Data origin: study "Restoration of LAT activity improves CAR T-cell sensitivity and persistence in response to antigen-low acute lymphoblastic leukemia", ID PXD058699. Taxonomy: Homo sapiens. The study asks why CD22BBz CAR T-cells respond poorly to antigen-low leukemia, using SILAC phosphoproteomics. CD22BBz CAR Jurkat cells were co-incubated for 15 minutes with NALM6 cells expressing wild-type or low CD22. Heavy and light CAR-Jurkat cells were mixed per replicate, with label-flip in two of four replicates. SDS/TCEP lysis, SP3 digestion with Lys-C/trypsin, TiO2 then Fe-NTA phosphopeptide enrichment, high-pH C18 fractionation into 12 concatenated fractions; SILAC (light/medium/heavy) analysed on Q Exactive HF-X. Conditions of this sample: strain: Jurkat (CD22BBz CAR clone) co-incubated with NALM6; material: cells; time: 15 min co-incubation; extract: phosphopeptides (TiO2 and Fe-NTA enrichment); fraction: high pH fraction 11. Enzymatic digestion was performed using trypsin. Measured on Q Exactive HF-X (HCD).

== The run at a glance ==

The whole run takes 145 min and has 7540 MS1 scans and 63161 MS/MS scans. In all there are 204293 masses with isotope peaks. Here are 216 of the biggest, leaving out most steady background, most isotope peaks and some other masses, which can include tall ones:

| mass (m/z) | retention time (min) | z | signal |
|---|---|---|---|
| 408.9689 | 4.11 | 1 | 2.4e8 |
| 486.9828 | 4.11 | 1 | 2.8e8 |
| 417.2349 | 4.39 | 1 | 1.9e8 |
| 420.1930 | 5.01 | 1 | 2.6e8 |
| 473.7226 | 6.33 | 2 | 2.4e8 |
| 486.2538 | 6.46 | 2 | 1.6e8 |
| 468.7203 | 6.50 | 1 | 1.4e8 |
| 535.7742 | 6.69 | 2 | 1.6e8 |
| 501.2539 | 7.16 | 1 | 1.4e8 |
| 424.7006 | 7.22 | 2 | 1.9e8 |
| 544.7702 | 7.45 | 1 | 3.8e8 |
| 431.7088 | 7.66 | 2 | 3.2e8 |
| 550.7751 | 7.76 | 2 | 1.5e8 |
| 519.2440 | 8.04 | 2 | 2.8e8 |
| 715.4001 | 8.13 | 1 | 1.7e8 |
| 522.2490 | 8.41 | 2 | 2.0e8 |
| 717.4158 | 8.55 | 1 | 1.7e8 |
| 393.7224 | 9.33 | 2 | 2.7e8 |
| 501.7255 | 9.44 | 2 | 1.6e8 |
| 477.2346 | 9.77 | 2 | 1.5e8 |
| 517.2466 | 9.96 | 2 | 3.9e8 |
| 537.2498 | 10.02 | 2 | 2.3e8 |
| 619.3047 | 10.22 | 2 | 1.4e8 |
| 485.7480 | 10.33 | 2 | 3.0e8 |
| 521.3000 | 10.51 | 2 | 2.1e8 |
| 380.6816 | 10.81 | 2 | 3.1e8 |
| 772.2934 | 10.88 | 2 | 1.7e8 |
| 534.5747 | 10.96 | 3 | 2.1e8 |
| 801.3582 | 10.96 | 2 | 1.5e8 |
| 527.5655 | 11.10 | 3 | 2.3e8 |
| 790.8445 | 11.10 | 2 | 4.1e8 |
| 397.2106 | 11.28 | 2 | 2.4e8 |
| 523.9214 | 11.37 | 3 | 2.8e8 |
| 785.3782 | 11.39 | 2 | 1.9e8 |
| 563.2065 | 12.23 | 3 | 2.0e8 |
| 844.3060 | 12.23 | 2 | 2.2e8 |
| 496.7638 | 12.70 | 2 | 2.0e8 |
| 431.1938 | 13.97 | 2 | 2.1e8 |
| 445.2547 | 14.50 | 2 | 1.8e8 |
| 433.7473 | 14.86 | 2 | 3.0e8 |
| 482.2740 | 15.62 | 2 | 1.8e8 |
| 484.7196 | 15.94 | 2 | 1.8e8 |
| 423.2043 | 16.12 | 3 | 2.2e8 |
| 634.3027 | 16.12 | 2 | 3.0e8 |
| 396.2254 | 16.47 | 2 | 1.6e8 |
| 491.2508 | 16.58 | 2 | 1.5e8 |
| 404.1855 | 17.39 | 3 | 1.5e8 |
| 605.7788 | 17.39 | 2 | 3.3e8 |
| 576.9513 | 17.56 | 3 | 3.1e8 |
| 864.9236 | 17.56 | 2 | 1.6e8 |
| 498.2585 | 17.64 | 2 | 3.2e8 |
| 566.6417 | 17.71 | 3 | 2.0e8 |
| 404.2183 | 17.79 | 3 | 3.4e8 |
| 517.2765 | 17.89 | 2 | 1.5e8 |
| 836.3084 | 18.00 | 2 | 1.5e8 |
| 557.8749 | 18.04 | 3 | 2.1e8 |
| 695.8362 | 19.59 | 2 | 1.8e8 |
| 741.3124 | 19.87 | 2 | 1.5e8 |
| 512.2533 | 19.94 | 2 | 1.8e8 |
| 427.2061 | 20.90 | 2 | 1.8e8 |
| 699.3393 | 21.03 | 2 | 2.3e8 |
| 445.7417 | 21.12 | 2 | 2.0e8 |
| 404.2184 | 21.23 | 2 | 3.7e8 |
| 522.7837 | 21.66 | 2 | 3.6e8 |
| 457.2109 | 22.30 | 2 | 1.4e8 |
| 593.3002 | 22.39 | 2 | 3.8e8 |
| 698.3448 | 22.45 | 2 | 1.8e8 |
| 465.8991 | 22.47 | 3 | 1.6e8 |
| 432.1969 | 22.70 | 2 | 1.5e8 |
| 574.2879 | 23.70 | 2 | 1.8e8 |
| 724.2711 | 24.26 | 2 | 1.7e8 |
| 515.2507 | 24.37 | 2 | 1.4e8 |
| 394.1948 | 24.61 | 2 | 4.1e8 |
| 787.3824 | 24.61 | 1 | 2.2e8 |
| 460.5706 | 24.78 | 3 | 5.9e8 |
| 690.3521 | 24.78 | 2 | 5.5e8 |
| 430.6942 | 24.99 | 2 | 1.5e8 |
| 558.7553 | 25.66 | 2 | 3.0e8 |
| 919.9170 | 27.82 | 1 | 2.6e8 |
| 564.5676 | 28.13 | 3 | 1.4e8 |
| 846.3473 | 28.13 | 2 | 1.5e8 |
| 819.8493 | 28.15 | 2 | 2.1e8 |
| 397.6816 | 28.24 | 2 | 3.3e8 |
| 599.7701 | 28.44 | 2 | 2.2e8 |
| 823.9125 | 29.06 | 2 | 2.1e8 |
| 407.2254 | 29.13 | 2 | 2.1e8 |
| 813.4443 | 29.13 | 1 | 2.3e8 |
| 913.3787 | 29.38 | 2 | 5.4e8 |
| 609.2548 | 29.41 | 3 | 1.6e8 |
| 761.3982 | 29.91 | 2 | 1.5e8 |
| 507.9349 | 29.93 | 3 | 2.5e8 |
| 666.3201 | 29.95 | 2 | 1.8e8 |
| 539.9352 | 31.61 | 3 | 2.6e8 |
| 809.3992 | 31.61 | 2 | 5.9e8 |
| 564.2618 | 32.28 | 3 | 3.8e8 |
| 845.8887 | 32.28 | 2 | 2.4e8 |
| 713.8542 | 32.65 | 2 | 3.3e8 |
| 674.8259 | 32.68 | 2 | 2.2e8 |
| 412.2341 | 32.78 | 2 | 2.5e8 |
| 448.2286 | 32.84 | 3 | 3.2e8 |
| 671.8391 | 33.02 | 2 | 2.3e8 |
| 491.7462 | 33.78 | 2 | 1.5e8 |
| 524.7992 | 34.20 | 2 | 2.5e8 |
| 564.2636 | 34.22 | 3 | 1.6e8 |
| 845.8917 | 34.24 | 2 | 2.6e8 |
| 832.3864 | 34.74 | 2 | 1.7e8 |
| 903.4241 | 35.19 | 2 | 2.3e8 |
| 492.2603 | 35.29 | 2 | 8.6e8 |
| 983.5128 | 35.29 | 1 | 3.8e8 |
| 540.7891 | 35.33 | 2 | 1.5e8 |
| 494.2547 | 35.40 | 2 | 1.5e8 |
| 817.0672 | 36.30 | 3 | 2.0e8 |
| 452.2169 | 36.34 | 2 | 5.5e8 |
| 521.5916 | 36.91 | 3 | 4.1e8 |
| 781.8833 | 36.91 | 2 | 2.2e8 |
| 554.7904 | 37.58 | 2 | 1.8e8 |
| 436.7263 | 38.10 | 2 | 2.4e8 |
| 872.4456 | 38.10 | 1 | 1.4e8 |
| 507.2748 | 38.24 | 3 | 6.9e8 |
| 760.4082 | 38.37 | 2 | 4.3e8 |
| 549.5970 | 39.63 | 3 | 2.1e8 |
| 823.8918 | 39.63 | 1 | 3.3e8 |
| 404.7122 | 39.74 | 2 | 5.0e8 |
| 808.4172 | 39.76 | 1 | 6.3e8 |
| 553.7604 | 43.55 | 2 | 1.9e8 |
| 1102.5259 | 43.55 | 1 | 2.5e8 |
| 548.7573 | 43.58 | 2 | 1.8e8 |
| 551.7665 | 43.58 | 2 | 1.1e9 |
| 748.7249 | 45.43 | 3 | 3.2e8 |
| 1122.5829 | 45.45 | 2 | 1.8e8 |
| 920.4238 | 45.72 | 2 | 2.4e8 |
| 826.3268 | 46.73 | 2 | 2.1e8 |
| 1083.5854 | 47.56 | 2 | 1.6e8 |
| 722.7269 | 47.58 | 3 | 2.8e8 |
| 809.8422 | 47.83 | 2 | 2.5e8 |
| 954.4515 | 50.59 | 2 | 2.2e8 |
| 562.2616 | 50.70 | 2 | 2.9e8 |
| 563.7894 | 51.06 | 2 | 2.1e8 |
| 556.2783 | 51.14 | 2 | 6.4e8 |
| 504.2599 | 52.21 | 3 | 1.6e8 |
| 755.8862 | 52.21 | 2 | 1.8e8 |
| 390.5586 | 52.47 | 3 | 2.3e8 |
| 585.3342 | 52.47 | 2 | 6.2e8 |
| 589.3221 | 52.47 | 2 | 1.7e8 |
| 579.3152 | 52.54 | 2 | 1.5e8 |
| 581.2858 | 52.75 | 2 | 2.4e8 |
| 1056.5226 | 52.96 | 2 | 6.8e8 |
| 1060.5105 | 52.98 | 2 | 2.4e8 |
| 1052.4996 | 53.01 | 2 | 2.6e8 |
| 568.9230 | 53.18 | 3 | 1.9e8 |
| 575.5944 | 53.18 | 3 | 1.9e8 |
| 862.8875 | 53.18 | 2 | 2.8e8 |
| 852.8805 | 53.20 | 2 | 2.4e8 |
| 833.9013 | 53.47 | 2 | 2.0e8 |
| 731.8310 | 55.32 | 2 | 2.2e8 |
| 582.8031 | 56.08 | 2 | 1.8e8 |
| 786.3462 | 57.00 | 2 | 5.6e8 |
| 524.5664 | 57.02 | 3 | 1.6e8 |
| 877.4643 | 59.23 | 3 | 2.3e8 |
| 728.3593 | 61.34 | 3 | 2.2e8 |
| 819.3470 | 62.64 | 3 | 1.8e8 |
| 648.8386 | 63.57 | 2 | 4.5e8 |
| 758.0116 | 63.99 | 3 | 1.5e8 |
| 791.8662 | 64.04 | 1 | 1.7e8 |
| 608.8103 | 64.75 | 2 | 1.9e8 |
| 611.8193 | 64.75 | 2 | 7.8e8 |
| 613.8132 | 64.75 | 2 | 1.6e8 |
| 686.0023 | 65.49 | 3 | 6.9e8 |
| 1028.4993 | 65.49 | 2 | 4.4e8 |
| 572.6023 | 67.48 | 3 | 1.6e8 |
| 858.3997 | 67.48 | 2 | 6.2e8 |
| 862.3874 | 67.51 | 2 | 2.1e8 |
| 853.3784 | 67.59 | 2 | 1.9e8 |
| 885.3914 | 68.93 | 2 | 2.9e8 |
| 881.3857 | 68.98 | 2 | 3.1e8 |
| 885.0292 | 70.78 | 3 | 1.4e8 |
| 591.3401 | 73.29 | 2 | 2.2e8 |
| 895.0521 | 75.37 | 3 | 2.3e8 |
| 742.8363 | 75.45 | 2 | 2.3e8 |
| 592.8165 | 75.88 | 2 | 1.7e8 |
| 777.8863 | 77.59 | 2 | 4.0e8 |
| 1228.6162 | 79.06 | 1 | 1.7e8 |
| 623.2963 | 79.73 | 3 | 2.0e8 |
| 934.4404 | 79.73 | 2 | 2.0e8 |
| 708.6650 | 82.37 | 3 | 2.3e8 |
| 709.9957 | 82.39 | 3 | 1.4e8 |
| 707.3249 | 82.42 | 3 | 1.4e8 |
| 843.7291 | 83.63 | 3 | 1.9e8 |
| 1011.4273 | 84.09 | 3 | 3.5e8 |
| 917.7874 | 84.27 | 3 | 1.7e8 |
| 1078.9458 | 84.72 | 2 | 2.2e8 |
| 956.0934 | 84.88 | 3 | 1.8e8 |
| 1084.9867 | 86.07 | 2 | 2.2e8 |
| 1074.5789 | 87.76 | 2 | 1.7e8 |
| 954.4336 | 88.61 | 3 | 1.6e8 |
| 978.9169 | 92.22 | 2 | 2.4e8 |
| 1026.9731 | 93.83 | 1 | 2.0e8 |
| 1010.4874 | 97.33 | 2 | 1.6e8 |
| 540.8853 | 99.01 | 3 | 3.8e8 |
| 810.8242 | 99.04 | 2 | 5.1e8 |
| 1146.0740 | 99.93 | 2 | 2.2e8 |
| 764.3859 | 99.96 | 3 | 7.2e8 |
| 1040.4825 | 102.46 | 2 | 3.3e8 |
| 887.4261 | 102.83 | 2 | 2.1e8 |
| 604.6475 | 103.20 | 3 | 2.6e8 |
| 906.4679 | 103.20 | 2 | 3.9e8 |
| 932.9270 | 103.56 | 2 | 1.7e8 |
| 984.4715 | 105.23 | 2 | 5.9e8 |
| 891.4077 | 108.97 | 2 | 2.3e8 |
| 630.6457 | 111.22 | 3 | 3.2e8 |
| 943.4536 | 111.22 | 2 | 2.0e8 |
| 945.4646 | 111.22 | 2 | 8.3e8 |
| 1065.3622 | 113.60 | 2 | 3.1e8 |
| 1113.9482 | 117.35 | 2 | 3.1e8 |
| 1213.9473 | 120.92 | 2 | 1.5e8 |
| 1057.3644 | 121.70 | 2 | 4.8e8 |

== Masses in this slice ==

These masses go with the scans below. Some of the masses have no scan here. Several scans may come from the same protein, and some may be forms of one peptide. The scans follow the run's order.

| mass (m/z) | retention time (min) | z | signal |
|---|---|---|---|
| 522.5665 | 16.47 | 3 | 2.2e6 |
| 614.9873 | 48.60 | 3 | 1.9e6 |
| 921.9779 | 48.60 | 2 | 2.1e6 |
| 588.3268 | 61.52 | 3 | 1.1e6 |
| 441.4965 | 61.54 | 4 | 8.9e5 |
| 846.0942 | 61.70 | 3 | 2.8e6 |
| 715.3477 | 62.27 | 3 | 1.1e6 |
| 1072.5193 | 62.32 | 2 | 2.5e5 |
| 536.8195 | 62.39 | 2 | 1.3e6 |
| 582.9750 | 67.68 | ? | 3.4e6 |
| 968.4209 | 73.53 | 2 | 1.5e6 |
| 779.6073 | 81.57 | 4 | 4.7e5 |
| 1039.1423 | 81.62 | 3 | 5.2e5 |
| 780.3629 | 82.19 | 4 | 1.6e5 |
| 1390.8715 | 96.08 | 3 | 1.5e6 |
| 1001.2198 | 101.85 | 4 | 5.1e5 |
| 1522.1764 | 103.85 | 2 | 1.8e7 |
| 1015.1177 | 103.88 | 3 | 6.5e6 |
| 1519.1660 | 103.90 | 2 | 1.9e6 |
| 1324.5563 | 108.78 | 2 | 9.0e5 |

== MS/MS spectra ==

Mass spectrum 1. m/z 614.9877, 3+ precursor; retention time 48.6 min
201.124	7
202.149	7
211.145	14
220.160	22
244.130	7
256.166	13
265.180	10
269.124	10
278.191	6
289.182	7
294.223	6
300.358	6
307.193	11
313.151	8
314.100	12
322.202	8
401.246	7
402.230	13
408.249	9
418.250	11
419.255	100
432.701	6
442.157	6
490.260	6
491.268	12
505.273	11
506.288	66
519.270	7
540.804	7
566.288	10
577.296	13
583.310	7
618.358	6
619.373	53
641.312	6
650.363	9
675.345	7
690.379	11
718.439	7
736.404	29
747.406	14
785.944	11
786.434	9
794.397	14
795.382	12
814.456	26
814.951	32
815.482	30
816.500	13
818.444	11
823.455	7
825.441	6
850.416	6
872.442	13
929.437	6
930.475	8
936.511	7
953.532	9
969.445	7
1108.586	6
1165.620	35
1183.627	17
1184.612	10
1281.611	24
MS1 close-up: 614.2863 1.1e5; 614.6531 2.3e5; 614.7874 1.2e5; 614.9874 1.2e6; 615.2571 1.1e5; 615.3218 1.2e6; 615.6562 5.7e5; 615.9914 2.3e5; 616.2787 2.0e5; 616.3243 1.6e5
Sequence: VGVSSK(+4.03)PDSS(+79.97)PVLSPGNK(+4.03) [55%]; alternatively VGVSSK(+4.03)PDS(+79.97)SPVLSPGNK(+4.03) [40%]
Localization is not certain.
Source protein: Misshapen-like kinase 1 (MINK1, Q8N4C8)
Fragment ions (first sequence): y4 at 419.26 | y5 at 506.29 | y6 at 619.37 | y12 at 1281.61 | internal SK(+4.03) at 220.16 | y12-H3PO4 at 1183.63 | y15 2+ at 794.40 | y4-NH3 at 402.23 | b3 at 256.17 | y17 2+ at 872.44 | internal SSK(+4.03) at 307.19 | internal PGN at 269.12 | y2 at 265.18 | y8 2+ at 408.25 | b10-H3PO4 at 930.48 | y3 at 322.20 | internal SK(+4.03)-H2O at 202.15 | y7 at 718.44 | y17-H3PO4 2+ at 823.46 | internal GVS at 244.13 | internal LS at 201.12 | internal SSK(+4.03)-H2O at 289.18 | y4-H2O at 401.25 | y12 2+ at 641.31

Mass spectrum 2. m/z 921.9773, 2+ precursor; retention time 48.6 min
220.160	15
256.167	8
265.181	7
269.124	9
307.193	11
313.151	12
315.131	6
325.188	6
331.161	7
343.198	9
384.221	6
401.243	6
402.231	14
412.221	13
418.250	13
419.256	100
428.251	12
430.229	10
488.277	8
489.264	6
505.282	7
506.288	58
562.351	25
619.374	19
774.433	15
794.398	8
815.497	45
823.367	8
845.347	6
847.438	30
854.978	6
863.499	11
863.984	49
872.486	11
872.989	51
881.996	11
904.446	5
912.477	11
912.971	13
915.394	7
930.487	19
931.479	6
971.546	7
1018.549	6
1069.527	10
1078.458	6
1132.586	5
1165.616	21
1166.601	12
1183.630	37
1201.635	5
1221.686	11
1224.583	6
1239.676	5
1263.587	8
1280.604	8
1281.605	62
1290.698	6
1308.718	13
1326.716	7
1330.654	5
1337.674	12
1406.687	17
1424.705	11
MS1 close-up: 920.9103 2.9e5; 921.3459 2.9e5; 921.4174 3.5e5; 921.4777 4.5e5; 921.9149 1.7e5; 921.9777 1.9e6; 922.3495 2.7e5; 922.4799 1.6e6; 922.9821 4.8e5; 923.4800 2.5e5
Sequence: VGVSSK(+4.03)PDSS(+79.97)PVLSPGNK(+4.03) [75%]; alternatively VGVSSK(+4.03)PDS(+79.97)SPVLSPGNK(+4.03) [25%]
Localization is not certain.
Source protein: Misshapen-like kinase 1 (MINK1, Q8N4C8)
Fragment ions (first sequence): y4 at 419.26 | y12 at 1281.61 | y5 at 506.29 | prec-H3PO4 2+ at 872.99 | y8 at 815.50 | y12-H3PO4 at 1183.63 | b6 at 562.35 | y6 at 619.37 | b10-H3PO4 at 930.49 | b14-H2O at 1406.69 | internal SK(+4.03) at 220.16 | b8 at 774.43 | y4-NH3 at 402.23 | prec-H2O 2+ at 912.97 | b5-H2O at 412.22 | b13 at 1337.67 | internal SSK(+4.03) at 307.19 | b14 at 1424.71 | b5 at 430.23 | y10 at 1069.53 | b4 at 343.20 | internal PGN at 269.12 | y15 2+ at 794.40 | y12-H2O at 1263.59 | b3 at 256.17 | y5-H2O at 488.28 | b14-H3PO4 at 1326.72 | internal GVSS at 331.16 | y10-H3PO4 at 971.55 | y2 at 265.18 | b4-H2O at 325.19 | y4-H2O at 401.24 | b12 at 1224.58 | y5-NH3 at 489.26

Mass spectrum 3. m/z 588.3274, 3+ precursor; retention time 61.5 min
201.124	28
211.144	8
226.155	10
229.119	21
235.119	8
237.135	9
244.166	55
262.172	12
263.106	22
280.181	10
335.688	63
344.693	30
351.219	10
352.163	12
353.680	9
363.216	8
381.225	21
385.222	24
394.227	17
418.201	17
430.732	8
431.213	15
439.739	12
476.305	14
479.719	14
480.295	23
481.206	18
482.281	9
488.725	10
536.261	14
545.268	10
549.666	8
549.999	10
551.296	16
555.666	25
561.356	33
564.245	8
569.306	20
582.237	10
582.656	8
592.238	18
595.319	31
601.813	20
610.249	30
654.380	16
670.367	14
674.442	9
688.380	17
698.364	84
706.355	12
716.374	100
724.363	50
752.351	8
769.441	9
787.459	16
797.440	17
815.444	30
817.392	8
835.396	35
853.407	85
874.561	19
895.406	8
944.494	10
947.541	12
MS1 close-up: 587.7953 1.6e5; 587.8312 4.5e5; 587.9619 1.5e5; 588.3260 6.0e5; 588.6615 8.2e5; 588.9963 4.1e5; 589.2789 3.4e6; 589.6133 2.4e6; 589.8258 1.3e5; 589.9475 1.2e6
Sequence: HR(+6.02)SLT(+79.97)AHSLLPLAEK(+4.03) [50%]; alternatively HR(+6.02)S(+79.97)LTAHSLLPLAEK(+4.03) [45%]
Localization is not certain.
Source protein: Ras GTPase-activating-like protein IQGAP3 (IQGAP3, Q86VI3)
Fragment ions (first sequence): b12-NH3 2+ at 698.36 | a6 at 724.36 | y5 at 561.36 | prec-H3PO4 3+ at 555.67 | b10 2+ at 601.81 | y8 at 874.56 | b6-H3PO4 at 654.38 | b8-H2O 2+ at 479.72 | b9-H2O 2+ at 536.26 | y2-H2O at 262.17 | b8-H3PO4 2+ at 439.74 | y2 at 280.18 | b9 2+ at 545.27 | y3 at 351.22 | b8 2+ at 488.73 | y6 at 674.44 | b6 at 752.35 | prec-NH3 3+ at 582.66

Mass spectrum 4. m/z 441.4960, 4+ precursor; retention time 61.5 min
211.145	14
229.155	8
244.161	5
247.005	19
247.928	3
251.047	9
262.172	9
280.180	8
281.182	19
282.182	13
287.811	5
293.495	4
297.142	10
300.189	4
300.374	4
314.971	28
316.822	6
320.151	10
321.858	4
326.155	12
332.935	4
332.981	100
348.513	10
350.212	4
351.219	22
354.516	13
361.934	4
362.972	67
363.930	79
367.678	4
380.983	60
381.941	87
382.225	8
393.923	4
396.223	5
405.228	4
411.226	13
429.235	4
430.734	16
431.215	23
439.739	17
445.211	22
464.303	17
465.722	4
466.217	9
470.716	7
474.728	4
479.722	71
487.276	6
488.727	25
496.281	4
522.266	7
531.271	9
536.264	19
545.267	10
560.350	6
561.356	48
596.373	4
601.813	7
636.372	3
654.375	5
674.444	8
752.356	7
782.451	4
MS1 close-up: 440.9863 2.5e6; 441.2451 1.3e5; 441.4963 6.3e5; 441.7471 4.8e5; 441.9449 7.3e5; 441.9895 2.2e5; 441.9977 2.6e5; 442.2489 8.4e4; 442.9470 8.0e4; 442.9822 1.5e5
Sequence: HR(+6.02)S(+79.97)LTAHSLLPLAEK(+4.03) [65%]; alternatively HR(+6.02)SLT(+79.97)AHSLLPLAEK(+4.03) [30%]
Localization is not certain.
Source protein: Ras GTPase-activating-like protein IQGAP3 (IQGAP3, Q86VI3)
Fragment ions (first sequence): b8-H2O 2+ at 479.72 | y5 at 561.36 | b8 2+ at 488.73 | y3 at 351.22 | b7 2+ at 445.21 | b9-H2O 2+ at 536.26 | y5 2+ at 281.18 | b8-H3PO4 2+ at 439.74 | y4 at 464.30 | b2-H2O at 282.18 | internal PLAE at 411.23 | b8 3+ at 326.16 | b7 3+ at 297.14 | b9 2+ at 545.27 | y2-H2O at 262.17 | y2 at 280.18 | y6 at 674.44 | b10 2+ at 601.81 | b6 at 752.36 | b7-H3PO4 2+ at 396.22 | b6-H3PO4 at 654.38 | b9-H3PO4 2+ at 496.28 | b2 at 300.19 | b6-H2O 2+ at 367.68

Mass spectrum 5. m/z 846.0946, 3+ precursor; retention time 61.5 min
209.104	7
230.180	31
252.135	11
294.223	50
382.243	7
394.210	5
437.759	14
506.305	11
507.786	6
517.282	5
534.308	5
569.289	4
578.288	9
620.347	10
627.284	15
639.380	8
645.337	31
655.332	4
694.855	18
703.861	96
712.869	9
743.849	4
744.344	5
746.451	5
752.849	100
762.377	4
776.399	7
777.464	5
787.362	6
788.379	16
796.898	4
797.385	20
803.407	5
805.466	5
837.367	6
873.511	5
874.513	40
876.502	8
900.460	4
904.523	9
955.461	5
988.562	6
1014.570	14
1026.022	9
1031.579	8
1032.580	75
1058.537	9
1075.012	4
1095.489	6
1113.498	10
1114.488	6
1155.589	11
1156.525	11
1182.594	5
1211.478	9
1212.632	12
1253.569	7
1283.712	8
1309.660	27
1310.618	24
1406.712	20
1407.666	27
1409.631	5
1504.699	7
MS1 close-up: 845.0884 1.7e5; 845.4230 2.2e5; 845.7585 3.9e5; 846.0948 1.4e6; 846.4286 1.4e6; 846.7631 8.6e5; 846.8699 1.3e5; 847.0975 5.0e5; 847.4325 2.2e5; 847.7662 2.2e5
Sequence: GTPK(+4.03)PPGPPAQPPGPPNAS(+79.97)SNPDLR(+6.02) [60%]; alternatively GTPK(+4.03)PPGPPAQPPGPPNASS(+79.97)NPDLR(+6.02) [40%]
Localization is not certain.
Source protein: Misshapen-like kinase 1 (MINK1, Q8N4C8)
Fragment ions (first sequence): y14 2+ at 752.85 | y14-H3PO4 2+ at 703.86 | b11 at 1032.58 | y2 at 294.22 | internal PK(+4.03) at 230.18 | y13-H3PO4 at 1309.66 | y14-H3PO4 at 1406.71 | y11 2+ at 627.28 | b11-H2O at 1014.57 | y11-H3PO4 at 1155.59 | internal PPG at 252.14 | y10 at 1156.53 | y4 at 506.31 | y5 at 620.35 | y10-H3PO4 at 1058.54 | b10 at 904.52 | y21-H3PO4 2+ at 1026.02 | b14 at 1283.71 | b7 at 639.38 | y7-H3PO4 at 776.40 | y11 at 1253.57 | y14 at 1504.70 | b11-H2O 2+ at 507.79 | internal PPGPPA at 517.28 | y14-NH3 2+ at 744.34 | internal PPAQ at 394.21 | y16-H3PO4 2+ at 803.41 | y21 2+ at 1075.01 | y18-H3PO4 2+ at 900.46 | y13-H3PO4 2+ at 655.33 | y14-H2O 2+ at 743.85

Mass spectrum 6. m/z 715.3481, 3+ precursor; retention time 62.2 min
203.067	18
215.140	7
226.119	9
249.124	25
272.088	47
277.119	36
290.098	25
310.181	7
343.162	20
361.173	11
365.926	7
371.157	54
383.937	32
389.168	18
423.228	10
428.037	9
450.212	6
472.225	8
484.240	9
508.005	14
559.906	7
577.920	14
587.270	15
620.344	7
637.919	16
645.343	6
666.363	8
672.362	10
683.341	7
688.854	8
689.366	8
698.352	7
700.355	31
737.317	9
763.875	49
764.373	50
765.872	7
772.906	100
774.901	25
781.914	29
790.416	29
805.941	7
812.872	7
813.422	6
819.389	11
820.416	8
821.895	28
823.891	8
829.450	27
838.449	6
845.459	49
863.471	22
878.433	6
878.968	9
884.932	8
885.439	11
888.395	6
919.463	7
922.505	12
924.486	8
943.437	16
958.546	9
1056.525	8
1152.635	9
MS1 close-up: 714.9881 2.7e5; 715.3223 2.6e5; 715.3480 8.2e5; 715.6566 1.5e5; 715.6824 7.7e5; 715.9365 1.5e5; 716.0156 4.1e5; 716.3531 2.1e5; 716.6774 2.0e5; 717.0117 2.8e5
Sequence: SDSVLPASHGHLPQAGS(+79.97)LER(+6.02) [99%]
Source protein: Misshapen-like kinase 1 (MINK1, Q8N4C8)
Fragment ions: y15-H3PO4 2+ at 772.91 | b4-H2O at 371.16 | y8-H3PO4 at 845.46 | b3-H2O at 272.09 | y15 2+ at 821.90 | y16-H3PO4 2+ at 829.45 | b3 at 290.10 | b4 at 389.17 | b2 at 203.07 | y8 at 943.44 | internal PASHGH at 587.27 | y18-H3PO4 2+ at 922.51 | a4 at 361.17 | internal PQ at 226.12 | y9-H3PO4 at 958.55 | y11-H3PO4 at 1152.64 | b5-H2O at 484.24 | y9 at 1056.53 | y13-H3PO4 2+ at 688.85 | y8 2+ at 472.23 | y2 at 310.18 | y6-H3PO4 at 620.34 | y17-NH3 2+ at 919.46 | internal PASHG at 450.21 | y16 2+ at 878.43 | y12-H3PO4 2+ at 645.34

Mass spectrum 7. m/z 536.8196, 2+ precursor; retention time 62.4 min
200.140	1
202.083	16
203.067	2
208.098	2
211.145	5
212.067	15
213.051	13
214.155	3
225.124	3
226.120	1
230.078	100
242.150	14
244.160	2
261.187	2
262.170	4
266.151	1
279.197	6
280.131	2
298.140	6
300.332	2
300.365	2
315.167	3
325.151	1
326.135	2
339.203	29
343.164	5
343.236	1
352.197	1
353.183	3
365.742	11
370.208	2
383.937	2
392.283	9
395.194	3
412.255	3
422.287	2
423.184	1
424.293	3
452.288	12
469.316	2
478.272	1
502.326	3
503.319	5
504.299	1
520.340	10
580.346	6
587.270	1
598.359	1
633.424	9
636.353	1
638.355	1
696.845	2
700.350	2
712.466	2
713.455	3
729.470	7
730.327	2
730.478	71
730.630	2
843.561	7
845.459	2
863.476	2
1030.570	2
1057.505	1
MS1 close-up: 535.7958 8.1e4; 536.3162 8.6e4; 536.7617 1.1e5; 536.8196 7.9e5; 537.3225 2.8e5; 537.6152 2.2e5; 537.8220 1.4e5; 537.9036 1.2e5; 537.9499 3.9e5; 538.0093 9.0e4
Sequence: DNLPIQIQK(+4.03) [99%]
Source protein: Spermatid perinuclear RNA-binding protein (STRBP, Q96SI9)
Fragment ions: b2 at 230.08 | y6 at 730.48 | internal PIQ at 339.20 | a2 at 202.08 | b2-H2O at 212.07 | internal IQ at 242.15 | b2-NH3 at 213.05 | internal LPIQ at 452.29 | y6 2+ at 365.74 | y4 at 520.34 | y3 at 392.28 | y5 at 633.42 | y7 at 843.56 | y2 at 279.20 | internal PIQIQ at 580.35 | y4-NH3 at 503.32 | internal LP at 211.15 | b3 at 343.16 | y2-NH3 at 262.17 | y4-H2O at 502.33 | internal IQ-CO at 214.16 | a3 at 315.17 | y6-NH3 at 713.46 | internal QIQ at 370.21 | y2-H2O at 261.19 | b3-NH3 at 326.14 | y7 2+ at 422.29 | b4-NH3 at 423.18 | b3-H2O at 325.15

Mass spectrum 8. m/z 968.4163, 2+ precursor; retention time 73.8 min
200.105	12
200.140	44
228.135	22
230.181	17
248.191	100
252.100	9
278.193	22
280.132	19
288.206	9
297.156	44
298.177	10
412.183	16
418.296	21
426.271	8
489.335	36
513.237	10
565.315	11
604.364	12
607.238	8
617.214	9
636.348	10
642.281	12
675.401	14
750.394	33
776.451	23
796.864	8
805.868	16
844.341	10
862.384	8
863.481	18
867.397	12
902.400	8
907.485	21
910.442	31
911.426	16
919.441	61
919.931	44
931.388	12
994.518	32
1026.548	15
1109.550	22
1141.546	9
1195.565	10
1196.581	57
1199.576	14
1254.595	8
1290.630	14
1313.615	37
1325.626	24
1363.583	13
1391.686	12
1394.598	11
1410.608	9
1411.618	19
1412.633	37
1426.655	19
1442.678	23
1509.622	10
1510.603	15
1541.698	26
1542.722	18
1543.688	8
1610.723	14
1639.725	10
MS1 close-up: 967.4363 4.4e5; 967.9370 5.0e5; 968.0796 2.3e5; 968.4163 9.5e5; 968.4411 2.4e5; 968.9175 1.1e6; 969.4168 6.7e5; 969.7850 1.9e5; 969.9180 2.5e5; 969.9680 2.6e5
Sequence: NLS(+79.97)DTESDSMTADAGLPK(+4.03) [99%]
Source protein: Uncharacterized protein C19orf44 (C19orf44, Q9H6X5)
Fragment ions: y2 at 248.19 | y12 at 1196.58 | a2 at 200.14 | b3-H3PO4 at 297.16 | y5 at 489.34 | y10 at 994.52 | y15 at 1541.70 | y13 at 1325.63 | y8 at 776.45 | b2 at 228.14 | y11 at 1109.55 | y4 at 418.30 | y9 at 907.49 | y2-H2O at 230.18 | y16-H3PO4 2+ at 805.87 | b4-H3PO4 at 412.18 | y7 at 675.40 | y16-H3PO4 at 1610.72 | y6 at 604.36 | b6-H3PO4 at 642.28 | b8-H3PO4 at 844.34 | b5-H3PO4 at 513.24 | y17-H2O 2+ at 902.40

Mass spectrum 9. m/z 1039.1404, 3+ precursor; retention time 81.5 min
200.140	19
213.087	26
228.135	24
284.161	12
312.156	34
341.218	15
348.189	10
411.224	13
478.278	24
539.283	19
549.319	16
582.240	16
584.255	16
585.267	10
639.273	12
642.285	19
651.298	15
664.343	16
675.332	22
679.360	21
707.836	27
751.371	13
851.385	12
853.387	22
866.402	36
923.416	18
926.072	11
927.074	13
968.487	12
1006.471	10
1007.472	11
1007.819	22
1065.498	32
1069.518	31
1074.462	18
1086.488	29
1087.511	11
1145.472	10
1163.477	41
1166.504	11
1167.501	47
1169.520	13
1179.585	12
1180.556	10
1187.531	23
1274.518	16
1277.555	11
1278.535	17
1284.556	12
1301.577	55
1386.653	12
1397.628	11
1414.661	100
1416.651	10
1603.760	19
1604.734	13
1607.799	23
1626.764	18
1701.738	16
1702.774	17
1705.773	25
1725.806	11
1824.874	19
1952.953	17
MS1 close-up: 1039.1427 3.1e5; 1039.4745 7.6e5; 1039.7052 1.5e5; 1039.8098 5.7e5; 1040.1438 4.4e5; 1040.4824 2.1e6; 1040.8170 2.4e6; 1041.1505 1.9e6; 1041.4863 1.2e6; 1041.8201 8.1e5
Sequence: NLLHADSN(+0.98)GYTNLPDVVQPSHS(+79.97)PTENSK [90%]
Source protein: Misshapen-like kinase 1 (MINK1, Q8N4C8)
Fragment ions: b13 at 1414.66 | b12 at 1301.58 | y10 at 1163.48 | b8 at 866.40 | internal PDV at 312.16 | y10-H3PO4 at 1065.50 | b10 at 1086.49 | b13 2+ at 707.84 | internal PD at 213.09 | b4 at 478.28 | b2 at 228.14 | b11 at 1187.53 | y6 at 675.33 | internal PDVVQ at 539.28 | a2 at 200.14 | b12-H2O 2+ at 642.29 | y15-H3PO4 at 1603.76 | b17 at 1824.87 | b15 at 1626.76 | b9 at 923.42 | b18 at 1952.95 | y11-NH3 at 1274.52 | b6 at 664.34 | y15 at 1701.74 | y10 2+ at 582.24 | b5 at 549.32 | b3 at 341.22 | b12 2+ at 651.30 | b11-H2O at 1169.52 | internal PDVV at 411.22 | b7 at 751.37 | y15 2+ at 851.39 | b12-NH3 at 1284.56 | b13-NH3 at 1397.63 | b16 at 1725.81 | prec-H3PO4 3+ at 1006.47 | y10-H2O at 1145.47 | y3 at 348.19 | b11-H2O 2+ at 585.27

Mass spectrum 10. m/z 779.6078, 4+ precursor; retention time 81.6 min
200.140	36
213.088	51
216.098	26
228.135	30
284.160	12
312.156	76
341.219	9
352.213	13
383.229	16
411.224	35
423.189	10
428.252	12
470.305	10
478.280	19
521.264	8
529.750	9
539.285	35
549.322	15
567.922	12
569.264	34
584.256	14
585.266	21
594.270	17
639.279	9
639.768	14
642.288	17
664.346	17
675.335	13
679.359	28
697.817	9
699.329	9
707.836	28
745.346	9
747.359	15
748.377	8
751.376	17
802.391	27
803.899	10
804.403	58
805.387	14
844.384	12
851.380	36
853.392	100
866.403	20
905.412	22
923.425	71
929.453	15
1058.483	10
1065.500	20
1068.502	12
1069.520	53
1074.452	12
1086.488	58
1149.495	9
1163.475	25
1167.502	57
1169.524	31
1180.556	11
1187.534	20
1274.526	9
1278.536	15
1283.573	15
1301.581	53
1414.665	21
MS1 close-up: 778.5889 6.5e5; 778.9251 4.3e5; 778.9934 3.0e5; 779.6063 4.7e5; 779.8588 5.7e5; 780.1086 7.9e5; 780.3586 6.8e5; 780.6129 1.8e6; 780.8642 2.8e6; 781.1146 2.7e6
The same neutral mass as scan 9, at another charge and at about the same time. A modification may sit on another residue here, which would move the fragments between the two sites. Shared peaks include that scan's b9, b10, b11, b12, b13, b13 2+, y10 and y15 2+.
Sequence: NLLHADSN(+0.98)GYTNLPDVVQPSHSPT(+79.97)ENSK [90%]
Source protein: Misshapen-like kinase 1 (MINK1, Q8N4C8)
Fragment ions: internal PDV at 312.16 | b9 at 923.43 | b10 at 1086.49 | b12 at 1301.58 | internal PD at 213.09 | a2 at 200.14 | y15 2+ at 851.38 | internal PDVVQ at 539.29 | internal PDVV at 411.22 | b11-H2O at 1169.52 | b2 at 228.14 | b13 2+ at 707.84 | y15-H3PO4 2+ at 802.39 | internal TN at 216.10 | y10 at 1163.48 | b9-H2O at 905.41 | b11-H2O 2+ at 585.27 | b13 at 1414.67 | b11 at 1187.53 | y10-H3PO4 at 1065.50 | b8 at 866.40 | b4 at 478.28 | b12-H2O 2+ at 642.29 | b7 at 751.38 | b11 2+ at 594.27 | b6 at 664.35 | b14-H2O 2+ at 747.36 | b5 at 549.32 | b12-H2O at 1283.57 | y15 3+ at 567.92 | b3 at 341.22 | y13 2+ at 745.35 | b13-NH3 2+ at 699.33

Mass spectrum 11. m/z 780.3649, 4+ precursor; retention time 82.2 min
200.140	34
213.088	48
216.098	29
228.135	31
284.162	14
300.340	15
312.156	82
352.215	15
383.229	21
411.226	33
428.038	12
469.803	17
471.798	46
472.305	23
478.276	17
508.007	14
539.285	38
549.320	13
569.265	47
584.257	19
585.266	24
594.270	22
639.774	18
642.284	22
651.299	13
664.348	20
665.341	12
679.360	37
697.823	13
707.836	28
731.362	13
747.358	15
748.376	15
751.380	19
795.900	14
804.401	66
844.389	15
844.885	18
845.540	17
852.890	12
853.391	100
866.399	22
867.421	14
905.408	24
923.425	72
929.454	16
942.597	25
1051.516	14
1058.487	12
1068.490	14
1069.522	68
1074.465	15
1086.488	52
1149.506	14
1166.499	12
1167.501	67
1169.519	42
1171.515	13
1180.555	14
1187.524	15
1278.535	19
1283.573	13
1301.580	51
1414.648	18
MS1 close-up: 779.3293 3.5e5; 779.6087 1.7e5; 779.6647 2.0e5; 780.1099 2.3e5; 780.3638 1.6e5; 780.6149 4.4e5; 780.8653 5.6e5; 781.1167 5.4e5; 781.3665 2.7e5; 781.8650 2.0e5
Against scan 10, the neutral mass is about 3.03 Da heavier. The peaks in common include that scan's b2, b4, b5, b6 and b7.
Sequence: NLLHADSNGYTNLPDVVQPSHS(+79.97)PTENSK(+4.03) [85%]
Source protein: Misshapen-like kinase 1 (MINK1, Q8N4C8)
Fragment ions: y15 2+ at 853.39 | internal PDV at 312.16 | y10-H3PO4 at 1069.52 | y10 at 1167.50 | y15-H3PO4 2+ at 804.40 | internal PD at 213.09 | y15 3+ at 569.27 | b11-NH3 at 1169.52 | internal PDVVQ at 539.29 | y6 at 679.36 | a2 at 200.14 | internal PDVV at 411.23 | b2 at 228.14 | internal TN at 216.10 | b11-NH3 2+ at 585.27 | b9-NH3 at 905.41 | b12-NH3 2+ at 642.28 | b6 at 664.35 | y10 2+ at 584.26 | y11-NH3 at 1278.54 | b7 at 751.38 | y11-NH3 2+ at 639.77 | y15-NH3 2+ at 844.89 | b4 at 478.28 | y13 2+ at 747.36 | y7-H3PO4 at 748.38 | y3 at 352.22 | y15-H2O 2+ at 844.39 | y10-H2O at 1149.51 | b10-NH3 at 1068.49 | b5 at 549.32 | y12 2+ at 697.82 | b12-NH3 at 1283.57

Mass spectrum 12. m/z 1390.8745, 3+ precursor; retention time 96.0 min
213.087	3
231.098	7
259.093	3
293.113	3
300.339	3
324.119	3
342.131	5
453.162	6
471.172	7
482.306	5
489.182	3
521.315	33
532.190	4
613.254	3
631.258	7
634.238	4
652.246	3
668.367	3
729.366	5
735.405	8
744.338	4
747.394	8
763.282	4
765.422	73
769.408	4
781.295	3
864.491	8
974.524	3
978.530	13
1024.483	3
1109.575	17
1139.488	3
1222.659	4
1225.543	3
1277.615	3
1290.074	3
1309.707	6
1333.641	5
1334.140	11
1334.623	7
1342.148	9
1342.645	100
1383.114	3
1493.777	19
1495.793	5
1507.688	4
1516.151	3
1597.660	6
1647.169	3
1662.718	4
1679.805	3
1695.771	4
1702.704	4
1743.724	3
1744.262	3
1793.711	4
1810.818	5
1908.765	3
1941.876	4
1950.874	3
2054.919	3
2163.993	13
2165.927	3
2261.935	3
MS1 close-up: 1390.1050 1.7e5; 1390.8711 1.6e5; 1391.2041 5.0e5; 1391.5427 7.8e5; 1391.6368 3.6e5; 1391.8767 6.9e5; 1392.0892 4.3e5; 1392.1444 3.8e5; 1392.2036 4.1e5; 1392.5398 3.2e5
Sequence: EETEYEYS(+79.97)GSEEEDDS(+79.97)HGEEGEPSSIMNVPGESTLR(+6.02) [30%]; alternatively EETEYEYS(+79.97)GS(+79.97)EEEDDSHGEEGEPSSIMNVPGESTLR(+6.02) [20%]; alternatively EETEYEYSGS(+79.97)EEEDDS(+79.97)HGEEGEPSSIMNVPGESTLR(+6.02) [20%]; alternatively EETEYEY(+79.97)SGSEEEDDS(+79.97)HGEEGEPSSIMNVPGESTLR(+6.02) [5%]
Localization is not certain.
Source protein: Misshapen-like kinase 1 (MINK1, Q8N4C8), if the peptide is right
Fragment ions (first sequence): y7 at 765.42 | y14 at 1493.78 | y10 at 1109.58 | y9 at 978.53 | y8 at 864.49 | y14 2+ at 747.39 | a2 at 231.10 | b4-H2O at 471.17 | y12 at 1309.71 | b3-H2O at 342.13 | y4 at 482.31 | b5-H2O at 634.24 | y11 at 1222.66 | b6-H2O at 763.28 | b4 at 489.18 | b6 at 781.30 | y6 at 668.37 | b2 at 259.09 | b5 at 652.25

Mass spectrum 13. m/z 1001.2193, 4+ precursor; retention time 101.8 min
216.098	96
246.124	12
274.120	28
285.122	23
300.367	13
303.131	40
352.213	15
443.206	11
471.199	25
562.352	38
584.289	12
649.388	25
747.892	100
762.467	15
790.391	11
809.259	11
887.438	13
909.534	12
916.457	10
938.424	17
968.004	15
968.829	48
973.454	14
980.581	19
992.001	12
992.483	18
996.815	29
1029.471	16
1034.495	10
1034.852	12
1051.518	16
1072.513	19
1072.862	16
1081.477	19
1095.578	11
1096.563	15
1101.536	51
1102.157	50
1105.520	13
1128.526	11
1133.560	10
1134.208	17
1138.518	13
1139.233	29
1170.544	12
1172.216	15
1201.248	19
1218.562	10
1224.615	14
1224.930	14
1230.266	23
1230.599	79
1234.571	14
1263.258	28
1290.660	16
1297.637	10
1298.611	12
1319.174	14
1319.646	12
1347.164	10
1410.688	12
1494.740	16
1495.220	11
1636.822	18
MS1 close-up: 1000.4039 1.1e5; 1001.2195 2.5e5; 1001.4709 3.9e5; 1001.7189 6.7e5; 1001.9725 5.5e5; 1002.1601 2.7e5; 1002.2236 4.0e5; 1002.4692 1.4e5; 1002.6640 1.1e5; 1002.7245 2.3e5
Sequence: SQSWLSNIGPTHHEIDTAS(+79.97)SHGPQMQDAFLSPLSNK(+4.03) [35%]; alternatively SQSWLSNIGPTHHEIDT(+79.97)ASSHGPQMQDAFLSPLSNK(+4.03) [30%]; alternatively SQSWLSNIGPTHHEIDTASS(+79.97)HGPQMQDAFLSPLSNK(+4.03) [20%]
Localization is not certain.
Source protein: Guanine nucleotide exchange factor subunit RIC1 (RIC1, Q4ADV7)
Fragment ions (first sequence): b2 at 216.10 | b3 at 303.13 | y5 at 562.35 | y6 at 649.39 | b4-H2O at 471.20 | b3-H2O at 285.12 | y9 at 980.58 | y15 at 1636.82 | y31 3+ at 1134.21 | y28-H3PO4 2+ at 1494.74 | y20-H3PO4 2+ at 1051.52 | y28 3+ at 1029.47 | y3 at 352.21 | y7 at 762.47 | y16 2+ at 887.44 | y24-H3PO4 2+ at 1298.61 | y8 at 909.53 | b5-H2O at 584.29 | b8 at 916.46

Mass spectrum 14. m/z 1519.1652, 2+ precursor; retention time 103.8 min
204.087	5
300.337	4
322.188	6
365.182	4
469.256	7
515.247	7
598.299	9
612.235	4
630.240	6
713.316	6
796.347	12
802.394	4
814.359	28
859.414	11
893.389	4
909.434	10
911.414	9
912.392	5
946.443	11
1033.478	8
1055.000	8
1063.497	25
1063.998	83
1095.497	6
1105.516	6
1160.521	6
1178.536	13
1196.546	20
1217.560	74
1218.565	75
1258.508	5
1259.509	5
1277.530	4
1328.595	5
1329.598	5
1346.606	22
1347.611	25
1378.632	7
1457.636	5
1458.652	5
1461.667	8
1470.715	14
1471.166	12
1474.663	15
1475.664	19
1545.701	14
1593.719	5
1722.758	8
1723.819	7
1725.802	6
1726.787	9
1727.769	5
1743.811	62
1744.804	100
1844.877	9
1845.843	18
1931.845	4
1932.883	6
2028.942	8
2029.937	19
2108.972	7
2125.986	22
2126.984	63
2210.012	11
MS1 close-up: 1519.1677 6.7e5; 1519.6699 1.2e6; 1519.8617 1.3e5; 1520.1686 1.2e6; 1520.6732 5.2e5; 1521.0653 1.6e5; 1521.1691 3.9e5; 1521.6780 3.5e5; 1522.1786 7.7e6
Sequence: AIGSGES(+79.97)ETPPSTPTAQEPSSSGGFEFFR [55%]; alternatively AIGSGESET(+79.97)PPSTPTAQEPSSSGGFEFFR [40%]
Localization is not certain.
Source protein: Guanine nucleotide exchange factor subunit RIC1 (RIC1, Q4ADV7)
Fragment ions (first sequence): y16 isotope at 1744.80 | y11 isotope at 1218.57 | y11 at 1217.56 | y16 at 1743.81 | b9-H3PO4 at 814.36 | y20 2+ at 1063.50 | y12 isotope at 1347.61 | y12 at 1346.61 | y20 at 2125.99 | b13-H3PO4 at 1196.55 | y13 isotope at 1475.66 | y13 at 1474.66 | y14 at 1545.70 | y22 2+ at 1178.54 | y21-NH3 at 2210.01 | y7 at 859.41 | y8 at 946.44 | b10-H3PO4 at 911.41 | y4 at 598.30 | y16-NH3 at 1726.79 | y19 at 2028.94 | y9 at 1033.48 | y20-NH3 at 2108.97 | y3 at 469.26 | b6 at 515.25 | y21-NH3 2+ at 1105.52 | b12-H3PO4 at 1095.50 | y2 at 322.19 | y16-H2O at 1725.80 | b8-H3PO4 at 713.32 | y13-NH3 isotope at 1458.65 | y12-H2O isotope at 1329.60 | y13-NH3 at 1457.64 | y12-H2O at 1328.60 | y6 at 802.39

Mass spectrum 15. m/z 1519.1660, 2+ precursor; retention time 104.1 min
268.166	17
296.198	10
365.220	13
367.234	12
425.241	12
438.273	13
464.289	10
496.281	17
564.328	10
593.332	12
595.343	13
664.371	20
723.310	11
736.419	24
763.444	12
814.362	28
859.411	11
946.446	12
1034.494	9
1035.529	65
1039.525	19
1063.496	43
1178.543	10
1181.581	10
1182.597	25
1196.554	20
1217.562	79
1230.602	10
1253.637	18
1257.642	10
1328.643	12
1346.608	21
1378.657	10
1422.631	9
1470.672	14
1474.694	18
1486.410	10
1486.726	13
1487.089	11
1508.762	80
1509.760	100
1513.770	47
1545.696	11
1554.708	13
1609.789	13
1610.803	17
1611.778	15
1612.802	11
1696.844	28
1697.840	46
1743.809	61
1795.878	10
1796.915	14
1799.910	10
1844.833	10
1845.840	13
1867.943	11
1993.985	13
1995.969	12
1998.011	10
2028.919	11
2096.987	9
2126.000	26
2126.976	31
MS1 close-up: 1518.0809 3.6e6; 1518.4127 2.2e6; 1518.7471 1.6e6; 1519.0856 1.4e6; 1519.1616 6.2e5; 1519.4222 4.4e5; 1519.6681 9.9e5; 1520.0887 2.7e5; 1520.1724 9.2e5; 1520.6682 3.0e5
Sequence: AIGS(+79.97)GESETPPSTPTAQEPSSSGGFEFFR [45%]; alternatively AIGSGES(+79.97)ETPPSTPTAQEPSSSGGFEFFR [35%]; alternatively AIGSGESET(+79.97)PPSTPTAQEPSSSGGFEFFR [10%]
Localization is not certain.
Source protein: Guanine nucleotide exchange factor subunit RIC1 (RIC1, Q4ADV7)
Fragment ions (first sequence): y11 at 1217.56 | y16 at 1743.81 | y20 2+ at 1063.50 | b9-H3PO4 at 814.36 | y20 at 2126.00 | y12 at 1346.61 | b13-H3PO4 at 1196.55 | y17 isotope at 1845.84 | y8 at 946.45 | y7 at 859.41 | y14 at 1545.70 | y19 at 2028.92 | y22 2+ at 1178.54 | y17 at 1844.83

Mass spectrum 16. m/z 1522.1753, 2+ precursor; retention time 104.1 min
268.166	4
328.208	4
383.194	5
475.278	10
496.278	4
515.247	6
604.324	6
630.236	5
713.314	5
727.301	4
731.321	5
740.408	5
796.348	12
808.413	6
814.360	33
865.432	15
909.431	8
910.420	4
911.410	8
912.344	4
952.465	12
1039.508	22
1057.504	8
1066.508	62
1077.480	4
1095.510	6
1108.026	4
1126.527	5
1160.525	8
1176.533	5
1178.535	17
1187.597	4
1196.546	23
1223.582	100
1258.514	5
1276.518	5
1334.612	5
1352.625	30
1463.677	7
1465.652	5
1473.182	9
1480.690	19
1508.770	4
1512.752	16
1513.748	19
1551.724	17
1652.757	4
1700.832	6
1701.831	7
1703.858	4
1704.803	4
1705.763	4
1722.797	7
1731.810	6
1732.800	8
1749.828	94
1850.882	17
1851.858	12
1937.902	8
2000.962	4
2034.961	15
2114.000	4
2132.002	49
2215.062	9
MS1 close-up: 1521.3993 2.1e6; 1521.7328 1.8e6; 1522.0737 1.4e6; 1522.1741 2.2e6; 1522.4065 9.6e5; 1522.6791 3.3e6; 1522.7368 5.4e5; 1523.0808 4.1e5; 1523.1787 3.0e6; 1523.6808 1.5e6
Sequence: AIGSGESET(+79.97)PPSTPTAQEPSSSGGFEFFR(+6.02) [98%]
Source protein: Guanine nucleotide exchange factor subunit RIC1 (RIC1, Q4ADV7)
Fragment ions: y11 at 1223.58 | y16 at 1749.83 | y20 2+ at 1066.51 | y20 at 2132.00 | b9-H3PO4 at 814.36 | y12 at 1352.63 | b13-H3PO4 at 1196.55 | y9 at 1039.51 | y13 at 1480.69 | y14 at 1551.72 | y17 at 1850.88 | y19 at 2034.96 | y7 at 865.43 | y8 at 952.47 | y3 at 475.28 | prec-H3PO4 2+ at 1473.18 | y21-H3PO4 at 2215.06 | b10-H3PO4 at 911.41 | y16-NH3 at 1732.80 | y20-H2O 2+ at 1057.50 | y18 at 1937.90 | b18-H3PO4 at 1722.80 | y13-NH3 at 1463.68 | b6 at 515.25 | y16-H2O at 1731.81 | y6 at 808.41 | y4 at 604.32 | b12-H3PO4 at 1095.51 | y12-H2O at 1334.61 | b13-H2O at 1276.52 | y10 at 1126.53 | b8 at 731.32 | internal PPST at 383.19 | b8-H2O at 713.31 | y2 at 328.21 | y20-H2O at 2114.00 | y15 at 1652.76 | y21-H3PO4 2+ at 1108.03 | b9 at 912.34

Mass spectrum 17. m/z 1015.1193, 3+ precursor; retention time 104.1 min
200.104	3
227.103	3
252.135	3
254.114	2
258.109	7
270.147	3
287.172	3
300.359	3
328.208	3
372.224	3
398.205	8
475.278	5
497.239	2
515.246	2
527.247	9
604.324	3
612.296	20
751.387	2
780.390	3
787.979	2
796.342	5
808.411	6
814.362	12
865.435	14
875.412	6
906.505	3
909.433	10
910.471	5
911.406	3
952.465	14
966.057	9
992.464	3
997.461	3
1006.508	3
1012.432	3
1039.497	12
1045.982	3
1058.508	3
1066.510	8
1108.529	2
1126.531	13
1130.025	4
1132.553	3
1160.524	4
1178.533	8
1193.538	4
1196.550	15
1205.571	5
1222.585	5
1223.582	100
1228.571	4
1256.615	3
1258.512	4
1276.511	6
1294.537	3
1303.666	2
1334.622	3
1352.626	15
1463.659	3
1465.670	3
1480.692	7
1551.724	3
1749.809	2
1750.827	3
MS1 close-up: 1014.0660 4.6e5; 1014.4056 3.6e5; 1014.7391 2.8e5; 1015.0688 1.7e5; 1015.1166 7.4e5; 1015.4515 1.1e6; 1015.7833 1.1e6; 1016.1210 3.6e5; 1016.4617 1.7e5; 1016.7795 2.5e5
Same neutral mass as scan 16, in a different charge state and at about the same time. Recurring here: that scan's y9, y10, y11, y12, y13, y14, y16 and y20 2+.
Sequence: AIGSGESET(+79.97)PPSTPTAQEPSSSGGFEFFR(+6.02) [70%]; alternatively AIGSGES(+79.97)ETPPSTPTAQEPSSSGGFEFFR(+6.02) [25%]
Localization is not certain.
Source protein: Guanine nucleotide exchange factor subunit RIC1 (RIC1, Q4ADV7)
Fragment ions (first sequence): y11 at 1223.58 | y11 2+ at 612.30 | b13-H3PO4 at 1196.55 | y12 at 1352.63 | y7 at 865.44 | y8 at 952.47 | y10 at 1126.53 | y9 at 1039.50 | b9-H3PO4 at 814.36 | internal PTAQE at 527.25 | internal PTAQ at 398.21 | y20 2+ at 1066.51 | y13 at 1480.69 | internal QE at 258.11 | y16 2+ at 875.41 | y6 at 808.41 | b13-H2O at 1276.51 | y11-H2O at 1205.57 | y3 at 475.28 | internal AQ at 200.10 | y2 at 328.21 | y13-NH3 at 1463.66 | y12-H2O at 1334.62 | b13 at 1294.54 | y4 at 604.32 | internal PTA at 270.15 | y14 at 1551.72 | internal PTA-H2O at 252.14 | b10-H3PO4 at 911.41 | y16 isotope at 1750.83 | internal EP at 227.10 | b6-H2O at 497.24 | y16 at 1749.81 | b6 at 515.25 | y5 at 751.39 | y10-H2O at 1108.53

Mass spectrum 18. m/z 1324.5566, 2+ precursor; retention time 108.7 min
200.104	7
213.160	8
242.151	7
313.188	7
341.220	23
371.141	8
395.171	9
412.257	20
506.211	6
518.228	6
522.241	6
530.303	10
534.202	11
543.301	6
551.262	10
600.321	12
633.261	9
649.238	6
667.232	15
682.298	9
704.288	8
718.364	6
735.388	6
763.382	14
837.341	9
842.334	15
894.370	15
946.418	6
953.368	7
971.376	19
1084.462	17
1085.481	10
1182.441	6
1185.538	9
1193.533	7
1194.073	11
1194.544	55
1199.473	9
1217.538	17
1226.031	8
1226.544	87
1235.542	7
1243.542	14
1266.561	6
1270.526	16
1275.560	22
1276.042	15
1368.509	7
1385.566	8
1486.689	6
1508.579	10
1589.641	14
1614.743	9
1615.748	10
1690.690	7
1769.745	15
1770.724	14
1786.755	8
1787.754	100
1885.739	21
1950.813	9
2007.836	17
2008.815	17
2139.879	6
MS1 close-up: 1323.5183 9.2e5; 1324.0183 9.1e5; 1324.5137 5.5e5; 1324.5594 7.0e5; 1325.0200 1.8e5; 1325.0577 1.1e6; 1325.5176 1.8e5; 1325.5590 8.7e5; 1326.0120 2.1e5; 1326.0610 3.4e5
Sequence: VLQAMGYPTGFDADIEC(+57.02)MSS(+79.97)DEK(+4.03) [55%]; alternatively VLQAMGYPTGFDADIEC(+57.02)MS(+79.97)SDEK(+4.03) [40%]
Localization is not certain.
Source protein: Spermatid perinuclear RNA-binding protein (STRBP, Q96SI9)
Fragment ions (first sequence): y16-H3PO4 at 1787.75 | b3 at 341.22 | prec-H3PO4 2+ at 1275.56 | y16 at 1885.74 | b4 at 412.26 | y8-H3PO4 at 971.38 | y18-H3PO4 at 2007.84 | y9-H3PO4 at 1084.46 | y11-H3PO4 at 1270.53 | y7-H3PO4 at 842.33 | y16-H3PO4 2+ at 894.37 | y14-H3PO4 at 1589.64 | b7 at 763.38 | b6 at 600.32 | y5-H3PO4 at 551.26 | y17-H3PO4 at 1950.81 | y6-H3PO4 at 682.30 | y12-H3PO4 at 1385.57 | y22-H3PO4 2+ at 1226.03 | b2 at 213.16 | internal LQA at 313.19 | internal QA at 200.10 | internal LQ at 242.15 | y11 at 1368.51 | y15-H3PO4 at 1690.69 | y9 at 1182.44 | y5 at 649.24 | internal PTGFD at 518.23 | b5 at 543.30 | a7 at 735.39

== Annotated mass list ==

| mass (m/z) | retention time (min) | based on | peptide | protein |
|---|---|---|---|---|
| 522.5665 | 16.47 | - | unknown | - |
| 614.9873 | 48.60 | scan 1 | VGVSSK(+4.03)PDSS(+79.97)PVLSPGNK(+4.03) (site uncertain) | MINK1 |
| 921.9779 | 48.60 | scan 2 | VGVSSK(+4.03)PDSS(+79.97)PVLSPGNK(+4.03) (site uncertain) | MINK1 |
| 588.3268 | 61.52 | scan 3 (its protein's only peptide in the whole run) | HR(+6.02)SLT(+79.97)AHSLLPLAEK(+4.03) (site uncertain) | IQGAP3 (rests on one peptide) |
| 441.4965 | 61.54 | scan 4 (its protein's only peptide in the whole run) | HR(+6.02)S(+79.97)LTAHSLLPLAEK(+4.03) (site uncertain) | IQGAP3 (rests on one peptide) |
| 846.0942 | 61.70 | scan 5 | GTPK(+4.03)PPGPPAQPPGPPNAS(+79.97)SNPDLR(+6.02) (site uncertain) | MINK1 |
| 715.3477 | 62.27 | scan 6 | SDSVLPASHGHLPQAGS(+79.97)LER(+6.02) | MINK1 |
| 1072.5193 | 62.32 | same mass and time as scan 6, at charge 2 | SDSVLPASHGHLPQAGS(+79.97)LER(+6.02) | MINK1 |
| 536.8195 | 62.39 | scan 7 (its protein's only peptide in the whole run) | DNLPIQIQK(+4.03) | STRBP (rests on one peptide) |
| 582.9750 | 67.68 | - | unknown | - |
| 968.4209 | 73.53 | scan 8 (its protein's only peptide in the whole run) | NLS(+79.97)DTESDSMTADAGLPK(+4.03) | C19orf44 (rests on one peptide) |
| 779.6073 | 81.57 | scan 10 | NLLHADSN(+0.98)GYTNLPDVVQPSHSPT(+79.97)ENSK | MINK1 |
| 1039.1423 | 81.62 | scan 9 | NLLHADSN(+0.98)GYTNLPDVVQPSHS(+79.97)PTENSK | MINK1 |
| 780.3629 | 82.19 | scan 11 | NLLHADSNGYTNLPDVVQPSHS(+79.97)PTENSK(+4.03) | MINK1 |
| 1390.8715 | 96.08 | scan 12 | EETEYEYS(+79.97)GSEEEDDS(+79.97)HGEEGEPSSIMNVPGESTLR(+6.02) (only a guess) | MINK1, if the peptide is right |
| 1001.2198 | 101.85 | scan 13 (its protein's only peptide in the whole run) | SQSWLSNIGPTHHEIDTAS(+79.97)SHGPQMQDAFLSPLSNK(+4.03) (site uncertain) | RIC1 (rests on one peptide) |
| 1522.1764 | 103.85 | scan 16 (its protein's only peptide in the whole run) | AIGSGESET(+79.97)PPSTPTAQEPSSSGGFEFFR(+6.02) | RIC1 (rests on one peptide) |
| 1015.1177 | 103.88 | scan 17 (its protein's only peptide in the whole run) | AIGSGESET(+79.97)PPSTPTAQEPSSSGGFEFFR(+6.02) (site uncertain) | RIC1 (rests on one peptide) |
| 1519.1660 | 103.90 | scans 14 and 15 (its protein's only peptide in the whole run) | AIGSGES(+79.97)ETPPSTPTAQEPSSSGGFEFFR (site uncertain) | RIC1 (rests on one peptide) |
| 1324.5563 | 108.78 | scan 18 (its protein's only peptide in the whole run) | VLQAMGYPTGFDADIEC(+57.02)MSS(+79.97)DEK(+4.03) (site uncertain) | STRBP (rests on one peptide) |

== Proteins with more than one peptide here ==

- Scans 1, 2, 5, 6, 9, 10 and 11: 4 peptides of Misshapen-like kinase 1 (MINK1, Q8N4C8). These scans cover residues 714-738, 747-766, 769-786 and 897-924 of its 1332 residues. Scan 12 may belong here too.
- Scans 7 and 18: 2 peptides of Spermatid perinuclear RNA-binding protein (STRBP, Q96SI9). These scans cover residues 123-131 and 447-469 of its 672 residues.
- Scans 13, 14, 15, 16 and 17: 2 peptides of Guanine nucleotide exchange factor subunit RIC1 (RIC1, Q4ADV7). These scans cover residues 984-1012 and 1170-1205 of its 1423 residues.